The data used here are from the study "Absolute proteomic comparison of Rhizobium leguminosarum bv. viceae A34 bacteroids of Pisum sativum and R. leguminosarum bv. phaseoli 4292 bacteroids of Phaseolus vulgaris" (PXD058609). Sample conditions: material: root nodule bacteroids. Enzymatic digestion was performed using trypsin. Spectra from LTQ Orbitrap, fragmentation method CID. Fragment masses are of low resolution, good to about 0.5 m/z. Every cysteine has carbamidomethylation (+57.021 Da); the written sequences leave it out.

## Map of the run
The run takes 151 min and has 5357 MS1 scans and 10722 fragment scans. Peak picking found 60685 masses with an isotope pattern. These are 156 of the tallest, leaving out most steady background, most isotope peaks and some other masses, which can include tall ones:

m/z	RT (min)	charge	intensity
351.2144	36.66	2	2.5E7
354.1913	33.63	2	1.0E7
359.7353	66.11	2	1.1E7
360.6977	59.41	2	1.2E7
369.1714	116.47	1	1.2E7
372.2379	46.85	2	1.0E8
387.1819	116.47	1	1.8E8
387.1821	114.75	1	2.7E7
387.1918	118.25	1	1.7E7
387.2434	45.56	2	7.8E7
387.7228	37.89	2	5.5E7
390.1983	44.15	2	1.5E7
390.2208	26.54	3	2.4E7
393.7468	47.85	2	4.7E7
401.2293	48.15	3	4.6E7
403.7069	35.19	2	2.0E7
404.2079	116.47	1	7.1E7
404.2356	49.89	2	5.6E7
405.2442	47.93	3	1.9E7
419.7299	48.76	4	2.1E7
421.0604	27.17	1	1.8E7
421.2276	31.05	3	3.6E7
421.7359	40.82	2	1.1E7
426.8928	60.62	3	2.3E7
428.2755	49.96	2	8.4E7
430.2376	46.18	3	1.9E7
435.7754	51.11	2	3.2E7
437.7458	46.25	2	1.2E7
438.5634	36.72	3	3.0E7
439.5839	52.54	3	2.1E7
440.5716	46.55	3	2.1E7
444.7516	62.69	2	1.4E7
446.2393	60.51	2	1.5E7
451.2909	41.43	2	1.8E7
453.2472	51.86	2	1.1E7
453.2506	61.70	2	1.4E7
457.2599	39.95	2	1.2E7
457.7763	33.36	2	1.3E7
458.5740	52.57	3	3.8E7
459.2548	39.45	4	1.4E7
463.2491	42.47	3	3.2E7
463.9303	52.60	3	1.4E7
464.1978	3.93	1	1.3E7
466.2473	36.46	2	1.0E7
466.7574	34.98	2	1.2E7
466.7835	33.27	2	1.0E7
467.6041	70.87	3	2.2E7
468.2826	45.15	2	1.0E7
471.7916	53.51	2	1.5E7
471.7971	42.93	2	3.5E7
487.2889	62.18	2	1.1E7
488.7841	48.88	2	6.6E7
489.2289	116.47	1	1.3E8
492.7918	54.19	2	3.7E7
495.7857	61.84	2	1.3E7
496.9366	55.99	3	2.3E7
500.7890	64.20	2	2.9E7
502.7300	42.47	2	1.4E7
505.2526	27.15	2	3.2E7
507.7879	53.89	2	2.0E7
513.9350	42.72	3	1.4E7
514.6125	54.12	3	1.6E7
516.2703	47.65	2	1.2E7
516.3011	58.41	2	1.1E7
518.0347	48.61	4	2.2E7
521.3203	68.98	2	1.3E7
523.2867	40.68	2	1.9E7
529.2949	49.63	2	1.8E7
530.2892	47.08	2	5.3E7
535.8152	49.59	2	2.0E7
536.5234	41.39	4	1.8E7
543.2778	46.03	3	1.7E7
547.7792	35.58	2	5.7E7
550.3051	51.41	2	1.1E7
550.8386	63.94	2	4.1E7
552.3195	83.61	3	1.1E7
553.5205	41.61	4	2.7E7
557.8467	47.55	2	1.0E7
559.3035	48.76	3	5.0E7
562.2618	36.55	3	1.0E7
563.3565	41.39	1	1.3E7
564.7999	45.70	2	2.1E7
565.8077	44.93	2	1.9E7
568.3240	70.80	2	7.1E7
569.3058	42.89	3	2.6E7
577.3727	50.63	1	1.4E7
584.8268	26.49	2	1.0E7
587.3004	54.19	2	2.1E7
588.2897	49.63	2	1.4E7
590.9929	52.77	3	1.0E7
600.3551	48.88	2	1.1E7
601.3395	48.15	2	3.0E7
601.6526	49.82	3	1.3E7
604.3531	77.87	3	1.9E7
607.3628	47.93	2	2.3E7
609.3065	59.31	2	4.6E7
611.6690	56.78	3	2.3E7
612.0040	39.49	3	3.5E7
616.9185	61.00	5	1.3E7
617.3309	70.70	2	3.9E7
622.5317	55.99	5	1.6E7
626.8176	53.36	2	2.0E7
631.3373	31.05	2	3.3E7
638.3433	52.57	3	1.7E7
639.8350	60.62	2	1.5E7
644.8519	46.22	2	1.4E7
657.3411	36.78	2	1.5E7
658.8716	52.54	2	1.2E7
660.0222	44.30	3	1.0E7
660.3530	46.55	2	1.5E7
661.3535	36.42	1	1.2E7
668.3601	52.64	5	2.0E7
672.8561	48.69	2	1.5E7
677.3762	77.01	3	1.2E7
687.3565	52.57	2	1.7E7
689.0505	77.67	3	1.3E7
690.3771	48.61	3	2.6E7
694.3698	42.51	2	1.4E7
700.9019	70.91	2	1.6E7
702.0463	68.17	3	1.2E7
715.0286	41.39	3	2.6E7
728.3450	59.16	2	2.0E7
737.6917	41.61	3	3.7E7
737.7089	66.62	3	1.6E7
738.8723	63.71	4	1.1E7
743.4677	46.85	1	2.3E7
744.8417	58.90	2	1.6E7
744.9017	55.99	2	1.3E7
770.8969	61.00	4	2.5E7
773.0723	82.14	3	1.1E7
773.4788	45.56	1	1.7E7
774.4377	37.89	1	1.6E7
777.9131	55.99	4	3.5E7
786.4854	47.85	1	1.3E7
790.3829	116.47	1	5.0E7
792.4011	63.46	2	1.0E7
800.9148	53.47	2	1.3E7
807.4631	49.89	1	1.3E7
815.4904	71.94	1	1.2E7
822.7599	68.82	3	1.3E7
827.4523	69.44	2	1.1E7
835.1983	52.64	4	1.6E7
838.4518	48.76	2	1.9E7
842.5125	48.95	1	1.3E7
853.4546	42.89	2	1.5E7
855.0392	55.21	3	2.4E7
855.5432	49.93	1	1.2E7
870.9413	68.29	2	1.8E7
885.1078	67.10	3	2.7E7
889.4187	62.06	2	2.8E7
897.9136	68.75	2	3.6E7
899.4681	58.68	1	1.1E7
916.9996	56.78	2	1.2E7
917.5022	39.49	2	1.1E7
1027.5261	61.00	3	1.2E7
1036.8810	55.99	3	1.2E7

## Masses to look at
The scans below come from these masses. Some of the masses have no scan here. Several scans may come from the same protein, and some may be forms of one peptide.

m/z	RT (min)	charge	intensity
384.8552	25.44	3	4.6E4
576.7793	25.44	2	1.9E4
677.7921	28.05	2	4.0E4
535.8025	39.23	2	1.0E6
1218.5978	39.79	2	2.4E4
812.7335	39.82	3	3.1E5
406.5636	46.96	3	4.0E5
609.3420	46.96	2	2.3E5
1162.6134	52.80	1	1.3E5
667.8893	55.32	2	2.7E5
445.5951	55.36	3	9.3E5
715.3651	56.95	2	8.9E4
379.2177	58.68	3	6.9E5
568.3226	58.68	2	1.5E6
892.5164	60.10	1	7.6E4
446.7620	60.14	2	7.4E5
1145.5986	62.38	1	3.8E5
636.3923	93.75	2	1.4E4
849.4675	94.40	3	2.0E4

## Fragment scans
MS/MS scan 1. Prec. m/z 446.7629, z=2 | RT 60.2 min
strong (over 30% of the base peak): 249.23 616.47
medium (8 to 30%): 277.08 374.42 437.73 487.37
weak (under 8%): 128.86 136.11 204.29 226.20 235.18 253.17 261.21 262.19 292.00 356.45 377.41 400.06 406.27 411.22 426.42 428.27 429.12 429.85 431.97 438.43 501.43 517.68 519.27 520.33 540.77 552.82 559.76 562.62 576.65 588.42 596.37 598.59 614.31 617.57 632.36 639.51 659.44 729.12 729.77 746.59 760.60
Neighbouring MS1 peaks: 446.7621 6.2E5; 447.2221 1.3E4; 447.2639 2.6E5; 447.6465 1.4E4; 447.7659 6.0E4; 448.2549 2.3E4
Peaks accounted for:
y2 +NK 261.21
y3 +L 374.42
y4 +L 487.37
y5 +E 616.47
b2 +YL 277.08
b3 +E 406.27
b4 +L 519.27
b5 +L 632.36
a2 249.23
precursor-H2O²⁺ 437.73
b4 iso1 520.33
y5 iso1 617.57
Plausible peptides:
* YLELLNK (near certain, 99%)
Source protein: Parvulin-like PPIase (GUK36_34060, A0A6P0DMK7)

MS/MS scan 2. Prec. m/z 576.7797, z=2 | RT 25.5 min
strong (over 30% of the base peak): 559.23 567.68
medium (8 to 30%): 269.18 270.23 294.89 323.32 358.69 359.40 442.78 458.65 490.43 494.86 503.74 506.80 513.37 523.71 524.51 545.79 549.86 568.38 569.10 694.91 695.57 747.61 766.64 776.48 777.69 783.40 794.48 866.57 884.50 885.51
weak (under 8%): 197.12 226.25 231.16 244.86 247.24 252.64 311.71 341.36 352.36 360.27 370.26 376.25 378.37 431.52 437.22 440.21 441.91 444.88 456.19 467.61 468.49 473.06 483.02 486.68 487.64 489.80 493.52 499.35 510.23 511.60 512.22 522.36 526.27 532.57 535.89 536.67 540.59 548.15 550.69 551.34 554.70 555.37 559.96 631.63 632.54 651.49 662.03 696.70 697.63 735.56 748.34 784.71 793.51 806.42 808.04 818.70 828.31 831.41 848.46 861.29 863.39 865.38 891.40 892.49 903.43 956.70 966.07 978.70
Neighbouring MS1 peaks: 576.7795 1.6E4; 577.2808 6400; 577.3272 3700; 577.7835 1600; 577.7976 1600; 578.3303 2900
Peaks accounted for:
y3 +PDK 359.40
y7 783.40
y8 +T 884.50
y8²⁺ 442.78
b2 +MH 269.18
b3 +T 370.26
b7 794.48
b8 +P 891.40
y8-H2O 866.57
b7-H2O 776.48
precursor-H2O²⁺ 567.68
y3 iso1 360.27
y8 iso1 885.51
Plausible peptides:
* MHTSTHVPDK (near certain, 99%)
Source protein: Uncharacterized protein (A4U53_05175, A0A179BHD9)

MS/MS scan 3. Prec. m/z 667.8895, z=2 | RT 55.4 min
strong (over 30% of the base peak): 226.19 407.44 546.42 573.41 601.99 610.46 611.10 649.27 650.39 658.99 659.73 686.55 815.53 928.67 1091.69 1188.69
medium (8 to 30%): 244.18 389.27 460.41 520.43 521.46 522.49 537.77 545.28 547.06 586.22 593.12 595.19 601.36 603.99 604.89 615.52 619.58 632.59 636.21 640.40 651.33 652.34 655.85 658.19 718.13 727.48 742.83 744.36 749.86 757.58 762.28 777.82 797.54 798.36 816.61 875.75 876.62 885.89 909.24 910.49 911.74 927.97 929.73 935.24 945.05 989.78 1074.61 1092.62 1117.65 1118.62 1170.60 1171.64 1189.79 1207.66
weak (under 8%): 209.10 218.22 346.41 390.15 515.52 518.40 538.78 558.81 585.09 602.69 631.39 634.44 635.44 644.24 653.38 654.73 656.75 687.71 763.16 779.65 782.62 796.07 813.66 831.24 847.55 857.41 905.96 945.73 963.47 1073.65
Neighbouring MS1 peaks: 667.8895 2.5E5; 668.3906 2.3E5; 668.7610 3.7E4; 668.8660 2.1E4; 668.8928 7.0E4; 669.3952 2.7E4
Peaks accounted for:
y2 +AK 218.22
y3 +K 346.41
y4 +N 460.41
y5 +L 573.41
y6 +L 686.55
y7 +E 815.53
y8 +L 928.67
y9 +Y 1091.69
y9²⁺ 546.42
y10²⁺ +K 610.46
b2 +DK 244.18
b4 +YL 520.43
b5 +E 649.27
b9 1117.65
b10 +A 1188.69
y7-H2O 797.54
y9-H2O 1073.65
y9-NH3 1074.61
b2-H2O 226.19
b3-H2O 389.27
b5-H2O 631.39
b6-H2O 744.36
b10-H2O 1170.60
b10-NH3 1171.64
a7 847.55
precursor-H2O²⁺ 658.99
precursor-NH3²⁺ 659.73
y6 iso1 687.71
y7-H2O iso1 798.36
y7 iso1 816.61
y8 iso1 929.73
y9 iso1 1092.62
b9 iso1 1118.62
b10 iso1 1189.79
Plausible peptides:
* DKYLELLNKAK (near certain, 99%)
Source protein: Parvulin-like PPIase (GUK36_34060, A0A6P0DMK7)

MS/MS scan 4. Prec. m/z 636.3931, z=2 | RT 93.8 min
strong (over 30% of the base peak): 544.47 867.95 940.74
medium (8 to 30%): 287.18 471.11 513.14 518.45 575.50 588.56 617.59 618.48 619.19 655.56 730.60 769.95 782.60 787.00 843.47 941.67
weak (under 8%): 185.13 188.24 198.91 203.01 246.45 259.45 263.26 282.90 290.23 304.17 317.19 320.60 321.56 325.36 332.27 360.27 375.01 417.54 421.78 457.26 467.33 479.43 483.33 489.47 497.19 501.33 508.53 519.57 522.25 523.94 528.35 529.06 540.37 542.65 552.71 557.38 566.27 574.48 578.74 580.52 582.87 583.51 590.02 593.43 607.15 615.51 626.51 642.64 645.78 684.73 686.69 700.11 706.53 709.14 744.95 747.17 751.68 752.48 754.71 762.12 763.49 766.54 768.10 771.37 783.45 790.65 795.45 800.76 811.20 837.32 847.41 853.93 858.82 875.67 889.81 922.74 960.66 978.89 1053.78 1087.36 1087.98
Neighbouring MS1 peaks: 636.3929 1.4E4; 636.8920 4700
Peaks accounted for:
y3 +IER 417.54
y4 +T 518.45
y5 +V 617.59
y6 +L 730.60
y7 +L 843.47
y8 +P 940.74
y8²⁺ 471.11
y9²⁺ +F 544.47
b2 +AL 185.13
b3 +F 332.27
b6 +PLL 655.56
b7 +V 754.71
y2-NH3 287.18
y8-H2O 922.74
y4 iso1 519.57
y5 iso1 618.48
y8 iso1 941.67
Plausible peptides:
* ALFPLLVTIER (near certain, 99%)
Source protein: MarR family transcriptional regulator (A4A59_23835, A0A154IGK2)

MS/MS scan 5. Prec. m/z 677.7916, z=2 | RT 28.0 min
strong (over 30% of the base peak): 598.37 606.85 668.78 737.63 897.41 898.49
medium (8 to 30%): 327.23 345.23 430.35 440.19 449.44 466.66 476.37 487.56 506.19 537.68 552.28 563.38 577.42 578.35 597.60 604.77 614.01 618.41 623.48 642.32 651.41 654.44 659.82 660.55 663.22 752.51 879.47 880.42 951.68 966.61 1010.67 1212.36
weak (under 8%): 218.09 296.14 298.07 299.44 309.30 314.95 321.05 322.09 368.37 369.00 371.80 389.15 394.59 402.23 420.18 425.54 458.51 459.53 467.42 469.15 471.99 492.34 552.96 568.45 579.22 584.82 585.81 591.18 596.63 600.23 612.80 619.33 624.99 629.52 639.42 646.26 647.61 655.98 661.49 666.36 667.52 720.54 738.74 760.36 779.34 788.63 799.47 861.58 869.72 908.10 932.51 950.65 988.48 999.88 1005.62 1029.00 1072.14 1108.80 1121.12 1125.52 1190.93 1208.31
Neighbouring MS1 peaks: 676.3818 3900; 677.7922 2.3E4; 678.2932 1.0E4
Peaks accounted for:
y5 476.37
y6 +T 577.42
y7 +C 737.63
y8 +C 897.41
y8²⁺ 449.44
y9 +I 1010.67
y10 +D 1125.52
y10²⁺ 563.38
y11²⁺ +S 606.85
y12²⁺ +A 642.32
b4 345.23
b6 +IC 618.41
b8 +CT 879.47
b9 +S 966.61
y8-NH3 880.42
b4-H2O 327.23
b7-H2O 760.36
a5 430.35
precursor-H2O²⁺ 668.78
y6 iso1 578.35
b6 iso1 619.33
y7 iso1 738.74
y8 iso1 898.49
Plausible peptides:
* AASDICCTSGNAK (near certain, 99%)
Source protein: Quinolinate synthase (nadA, A0A154IAI5)

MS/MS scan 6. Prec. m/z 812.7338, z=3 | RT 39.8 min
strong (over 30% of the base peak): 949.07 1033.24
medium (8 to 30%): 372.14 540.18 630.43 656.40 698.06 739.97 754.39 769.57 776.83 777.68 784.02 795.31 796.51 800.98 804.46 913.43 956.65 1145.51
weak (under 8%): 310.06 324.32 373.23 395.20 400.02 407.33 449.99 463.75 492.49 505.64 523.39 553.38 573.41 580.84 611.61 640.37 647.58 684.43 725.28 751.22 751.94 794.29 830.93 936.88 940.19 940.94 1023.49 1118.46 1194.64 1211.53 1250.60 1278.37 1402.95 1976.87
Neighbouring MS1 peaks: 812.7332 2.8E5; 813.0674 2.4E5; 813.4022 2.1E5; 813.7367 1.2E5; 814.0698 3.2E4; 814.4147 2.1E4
Peaks accounted for:
y3 +PQQ 372.14
y5 +PA 540.18
y10 1023.49
b11²⁺ 630.43
b14²⁺ +PGS 751.22
b17²⁺ +EPV 913.43
b18²⁺ +A 949.07
b20²⁺ +PA 1033.24
b19-NH3 1976.87
b22²⁺ or y22-H2O²⁺ 1145.51
Plausible peptides:
* KGYDQANKQPEPGSEPVAPAPQQ (very likely, 90%)
Source protein: Parvulin-like PPIase (GUK36_34060, A0A6P0DMK7)

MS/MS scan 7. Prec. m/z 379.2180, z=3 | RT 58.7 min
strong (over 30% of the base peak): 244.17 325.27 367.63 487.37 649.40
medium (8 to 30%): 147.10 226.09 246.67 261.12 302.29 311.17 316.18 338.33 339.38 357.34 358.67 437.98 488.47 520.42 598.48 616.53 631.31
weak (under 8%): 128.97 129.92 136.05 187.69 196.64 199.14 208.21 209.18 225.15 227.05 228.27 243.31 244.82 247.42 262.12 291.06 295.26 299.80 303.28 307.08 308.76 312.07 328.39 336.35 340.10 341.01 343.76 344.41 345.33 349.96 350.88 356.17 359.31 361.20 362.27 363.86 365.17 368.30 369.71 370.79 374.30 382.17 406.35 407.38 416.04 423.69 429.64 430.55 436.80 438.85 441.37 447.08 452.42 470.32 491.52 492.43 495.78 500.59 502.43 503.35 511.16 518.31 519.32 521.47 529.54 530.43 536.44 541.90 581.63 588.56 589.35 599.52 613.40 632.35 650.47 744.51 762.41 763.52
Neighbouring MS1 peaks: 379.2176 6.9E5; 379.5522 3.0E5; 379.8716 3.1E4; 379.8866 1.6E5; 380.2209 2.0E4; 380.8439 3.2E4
Against scan 3, this peptide measures about 199.13 Da lighter. The peaks in common include scan 3's b4 and b5. Moved by the same mass: that scan's y3 to 147.10 (y1 here), y4 to 261.12 (y2 here), y5 to 374.30 (y3 here), y6 to 487.37 (y4 here), y7 to 616.53 (y5 here).
Peaks accounted for:
y1 +K 147.10
y2 +N 261.12
y3 +L 374.30
y4 +L 487.37
y5 +E 616.53
y5²⁺ 308.76
b3 +DKY 407.38
b4 +L 520.42
b5 +E 649.40
b5²⁺ 325.27
b6 +L 762.41
y3-NH3 357.34
b2-H2O 226.09
b5-H2O 631.31
b5-H2O²⁺ 316.18
b2 or y4²⁺ 244.17
imm. Y 136.05
y4 iso1 488.47
b4 iso1 521.47
b5-H2O iso1 632.35
b5 iso1 650.47
b6 iso1 763.52
Plausible peptides:
* DKYLELLNK (near certain, 99%)
Source protein: Parvulin-like PPIase (GUK36_34060, A0A6P0DMK7)

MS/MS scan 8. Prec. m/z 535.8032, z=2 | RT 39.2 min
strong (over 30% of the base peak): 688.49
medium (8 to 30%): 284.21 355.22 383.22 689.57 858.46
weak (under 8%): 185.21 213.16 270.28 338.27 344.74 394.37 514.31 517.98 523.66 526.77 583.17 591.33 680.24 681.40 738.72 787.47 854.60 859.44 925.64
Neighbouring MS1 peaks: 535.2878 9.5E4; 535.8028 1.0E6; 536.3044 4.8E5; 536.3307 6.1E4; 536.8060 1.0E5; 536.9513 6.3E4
Peaks accounted for:
y7 688.49
y7²⁺ 344.74
y8 +V 787.47
y9 +A 858.46
b2 +IV 213.16
b3 +A 284.21
b4 +V 383.22
b7 +PNS 681.40
a2 185.21
a4 355.22
precursor-H2O²⁺ 526.77
y7 iso1 689.57
y9 iso1 859.44
Plausible peptides:
* IVAVPNSGASR (near certain, 99%)
Source protein: Adenine phosphoribosyltransferase (apt, A0A7W6YVD8)

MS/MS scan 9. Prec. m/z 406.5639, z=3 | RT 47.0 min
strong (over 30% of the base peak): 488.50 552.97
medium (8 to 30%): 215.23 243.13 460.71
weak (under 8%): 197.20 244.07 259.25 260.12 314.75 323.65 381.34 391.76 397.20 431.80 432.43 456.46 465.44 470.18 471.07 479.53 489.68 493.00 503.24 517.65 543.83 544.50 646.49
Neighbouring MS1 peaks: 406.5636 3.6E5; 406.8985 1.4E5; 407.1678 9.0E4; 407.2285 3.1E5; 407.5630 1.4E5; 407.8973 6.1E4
Peaks accounted for:
y4²⁺ 259.25
y5²⁺ +E 323.65
y6²⁺ +D 381.34
y7²⁺ +T 431.80
y8²⁺ +I 488.50
y9²⁺ +E 552.97
b2 +IE 243.13
y5-H2O²⁺ 314.75
y8-H2O²⁺ 479.53
y9-H2O²⁺ 543.83
a2 215.23
Plausible peptides:
* IEITDETLRK (near certain, 99%)
Source protein: Parvulin-like PPIase (GUK36_34060, A0A6P0DMK7)

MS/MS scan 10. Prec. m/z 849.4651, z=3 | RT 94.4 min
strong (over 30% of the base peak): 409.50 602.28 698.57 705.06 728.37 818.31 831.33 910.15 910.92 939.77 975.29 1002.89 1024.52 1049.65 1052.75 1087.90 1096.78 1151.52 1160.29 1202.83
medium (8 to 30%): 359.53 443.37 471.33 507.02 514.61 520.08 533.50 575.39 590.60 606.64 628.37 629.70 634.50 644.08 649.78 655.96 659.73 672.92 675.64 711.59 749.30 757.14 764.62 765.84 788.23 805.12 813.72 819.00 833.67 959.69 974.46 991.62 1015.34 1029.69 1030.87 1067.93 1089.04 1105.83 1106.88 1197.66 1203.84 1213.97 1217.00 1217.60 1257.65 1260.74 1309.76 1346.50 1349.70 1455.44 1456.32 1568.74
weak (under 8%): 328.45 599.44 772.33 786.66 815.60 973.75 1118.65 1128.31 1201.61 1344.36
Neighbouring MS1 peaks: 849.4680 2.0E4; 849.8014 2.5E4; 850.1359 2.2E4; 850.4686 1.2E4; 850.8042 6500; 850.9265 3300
Peaks accounted for:
y6 634.50
y9 +FPI 991.62
y10 +N 1105.83
y11 +P 1202.83
y11²⁺ 602.28
y12 +F 1349.70
y12²⁺ 675.64
y14²⁺ +RE 818.31
y16²⁺ +AL 910.15
y18²⁺ +VE 1024.52
y19²⁺ +G 1052.75
y21²⁺ +QS 1160.29
y22²⁺ +N 1217.60
b4 443.37
b7 +GVE 728.37
b11 1197.66
b12²⁺ +F 672.92
y9-H2O 973.75
a3 328.45
y17²⁺ or y9-NH3 974.46
y11 iso1 1203.84
Plausible peptides:
* INQSGVEALREFPNFPIGGILFK (near certain, 98%)
Source protein: Adenine phosphoribosyltransferase (apt, A0A7W6YVD8)

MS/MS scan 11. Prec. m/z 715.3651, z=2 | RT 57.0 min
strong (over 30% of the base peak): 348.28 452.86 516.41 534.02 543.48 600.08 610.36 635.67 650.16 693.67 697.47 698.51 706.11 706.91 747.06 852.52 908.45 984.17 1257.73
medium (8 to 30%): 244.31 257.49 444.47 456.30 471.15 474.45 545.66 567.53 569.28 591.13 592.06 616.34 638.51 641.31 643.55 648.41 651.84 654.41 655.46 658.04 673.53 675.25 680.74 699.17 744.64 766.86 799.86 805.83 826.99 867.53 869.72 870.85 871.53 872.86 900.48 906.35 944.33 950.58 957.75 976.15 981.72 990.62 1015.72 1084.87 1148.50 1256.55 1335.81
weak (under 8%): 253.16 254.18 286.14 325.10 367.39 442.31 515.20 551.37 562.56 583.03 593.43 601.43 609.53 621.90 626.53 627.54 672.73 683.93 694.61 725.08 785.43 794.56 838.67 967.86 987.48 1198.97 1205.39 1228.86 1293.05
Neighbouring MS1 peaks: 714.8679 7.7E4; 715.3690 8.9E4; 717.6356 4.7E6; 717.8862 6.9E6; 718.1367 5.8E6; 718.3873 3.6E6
Peaks accounted for: no assignments
Plausible peptides: none found

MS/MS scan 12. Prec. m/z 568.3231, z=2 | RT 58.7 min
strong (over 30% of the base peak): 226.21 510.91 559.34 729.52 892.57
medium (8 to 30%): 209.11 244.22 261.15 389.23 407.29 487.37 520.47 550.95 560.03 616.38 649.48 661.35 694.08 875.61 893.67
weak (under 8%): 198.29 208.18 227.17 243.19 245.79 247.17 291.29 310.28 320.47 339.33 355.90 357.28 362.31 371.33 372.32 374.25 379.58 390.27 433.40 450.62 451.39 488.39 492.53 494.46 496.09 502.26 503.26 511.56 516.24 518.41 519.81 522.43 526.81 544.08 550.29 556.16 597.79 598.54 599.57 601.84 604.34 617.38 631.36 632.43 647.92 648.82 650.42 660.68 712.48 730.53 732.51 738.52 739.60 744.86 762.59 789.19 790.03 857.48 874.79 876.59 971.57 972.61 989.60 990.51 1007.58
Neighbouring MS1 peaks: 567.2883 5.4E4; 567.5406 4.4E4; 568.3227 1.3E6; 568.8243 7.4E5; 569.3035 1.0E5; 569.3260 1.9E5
Same neutral mass as scan 7, in a different charge state and at about the same time. Recurring here: that scan's b3, b4, b5, b6, y2, y3, y4 and y5.
Peaks accounted for:
y2 +NK 261.15
y3 +L 374.25
y4 +L 487.37
y5 +E 616.38
y6 +L 729.52
y7 +Y 892.57
y8²⁺ +K 510.91
b2 +DK 244.22
b3 +Y 407.29
b4 +L 520.47
b5 +E 649.48
b6 +L 762.59
b7 +L 875.61
b8 +N 989.60
y3-NH3 357.28
b2-H2O 226.21
b3-H2O 389.23
b4-H2O 502.26
b5-H2O 631.36
b7-H2O 857.48
precursor-H2O²⁺ 559.34
y4 iso1 488.39
y5 iso1 617.38
b5 iso1 650.42
y6 iso1 730.53
b7 iso1 876.59
y7 iso1 893.67
Plausible peptides:
* DKYLELLNK (near certain, 99%)
Source protein: Parvulin-like PPIase (GUK36_34060, A0A6P0DMK7)

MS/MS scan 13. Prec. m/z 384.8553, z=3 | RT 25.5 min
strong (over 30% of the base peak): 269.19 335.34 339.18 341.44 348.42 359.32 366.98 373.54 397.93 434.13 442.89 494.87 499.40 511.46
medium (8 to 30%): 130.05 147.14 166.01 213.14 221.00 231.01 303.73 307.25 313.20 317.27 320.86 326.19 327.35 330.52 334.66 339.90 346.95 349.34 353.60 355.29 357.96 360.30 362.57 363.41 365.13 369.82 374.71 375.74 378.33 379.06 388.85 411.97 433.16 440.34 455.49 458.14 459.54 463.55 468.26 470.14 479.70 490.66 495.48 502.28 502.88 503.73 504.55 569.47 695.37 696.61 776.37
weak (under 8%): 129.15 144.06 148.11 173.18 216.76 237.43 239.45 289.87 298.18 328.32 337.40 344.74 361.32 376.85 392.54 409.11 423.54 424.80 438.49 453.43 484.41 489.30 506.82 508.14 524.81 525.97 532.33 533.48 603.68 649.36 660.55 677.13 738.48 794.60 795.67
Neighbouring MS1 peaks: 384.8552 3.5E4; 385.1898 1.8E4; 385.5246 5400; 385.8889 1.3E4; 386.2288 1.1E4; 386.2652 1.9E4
The same neutral mass as scan 2, at another charge and at about the same time. Shared peaks include scan 2's b2, b7, y3 and y8²⁺.
Peaks accounted for:
y1 +K 147.14
y3 +PD 359.32
y4 +V 458.14
y8²⁺ 442.89
y9²⁺ +H 511.46
y9³⁺ 341.44
b2 +MH 269.19
b6 695.37
b6²⁺ 348.42
b7 +V 794.60
b7²⁺ 397.93
b9²⁺ +PD 503.73
y1-H2O 129.15
b9-H2O²⁺ 494.87
precursor-H2O³⁺ 379.06
y3 iso1 360.30
Plausible peptides:
* MHTSTHVPDK (near certain, 99%)
Source protein: Uncharacterized protein (A4U53_05175, A0A179BHD9)

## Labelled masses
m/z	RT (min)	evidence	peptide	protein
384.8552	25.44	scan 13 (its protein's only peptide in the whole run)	MHTSTHVPDK	Uncharacterized protein (A0A179BHD9) (rests on one peptide)
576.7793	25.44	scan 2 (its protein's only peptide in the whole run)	MHTSTHVPDK	Uncharacterized protein (A0A179BHD9) (rests on one peptide)
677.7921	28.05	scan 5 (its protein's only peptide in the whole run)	AASDICCTSGNAK	nadA (rests on one peptide)
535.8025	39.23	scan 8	IVAVPNSGASR	apt
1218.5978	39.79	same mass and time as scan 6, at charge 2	KGYDQANKQPEPGSEPVAPAPQQ	Parvulin-like PPIase (A0A6P0DMK7)
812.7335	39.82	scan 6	KGYDQANKQPEPGSEPVAPAPQQ	Parvulin-like PPIase (A0A6P0DMK7)
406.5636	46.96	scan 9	IEITDETLRK	Parvulin-like PPIase (A0A6P0DMK7)
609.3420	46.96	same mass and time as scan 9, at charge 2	IEITDETLRK	Parvulin-like PPIase (A0A6P0DMK7)
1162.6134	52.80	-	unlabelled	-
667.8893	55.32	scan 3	DKYLELLNKAK	Parvulin-like PPIase (A0A6P0DMK7)
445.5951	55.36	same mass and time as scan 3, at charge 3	DKYLELLNKAK	Parvulin-like PPIase (A0A6P0DMK7)
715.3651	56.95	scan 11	unlabelled	-
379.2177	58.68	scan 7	DKYLELLNK	Parvulin-like PPIase (A0A6P0DMK7)
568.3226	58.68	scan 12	DKYLELLNK	Parvulin-like PPIase (A0A6P0DMK7)
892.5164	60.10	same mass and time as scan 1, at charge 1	YLELLNK	Parvulin-like PPIase (A0A6P0DMK7)
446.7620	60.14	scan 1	YLELLNK	Parvulin-like PPIase (A0A6P0DMK7)
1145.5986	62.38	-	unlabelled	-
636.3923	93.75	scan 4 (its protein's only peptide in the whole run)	ALFPLLVTIER	MarR family transcriptional regulator (A0A154IGK2) (rests on one peptide)
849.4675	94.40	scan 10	INQSGVEALREFPNFPIGGILFK	apt

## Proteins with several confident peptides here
- Scans 1, 3, 6, 7, 9 and 12: 5 peptides of Parvulin-like PPIase (GUK36_34060, A0A6P0DMK7). These scans cover residues 247-257 and 262-293 of its 293 residues.
- Scans 8 and 10: 2 peptides of Adenine phosphoribosyltransferase (apt, A0A7W6YVD8). These scans cover residues 2-35 of its 184 residues.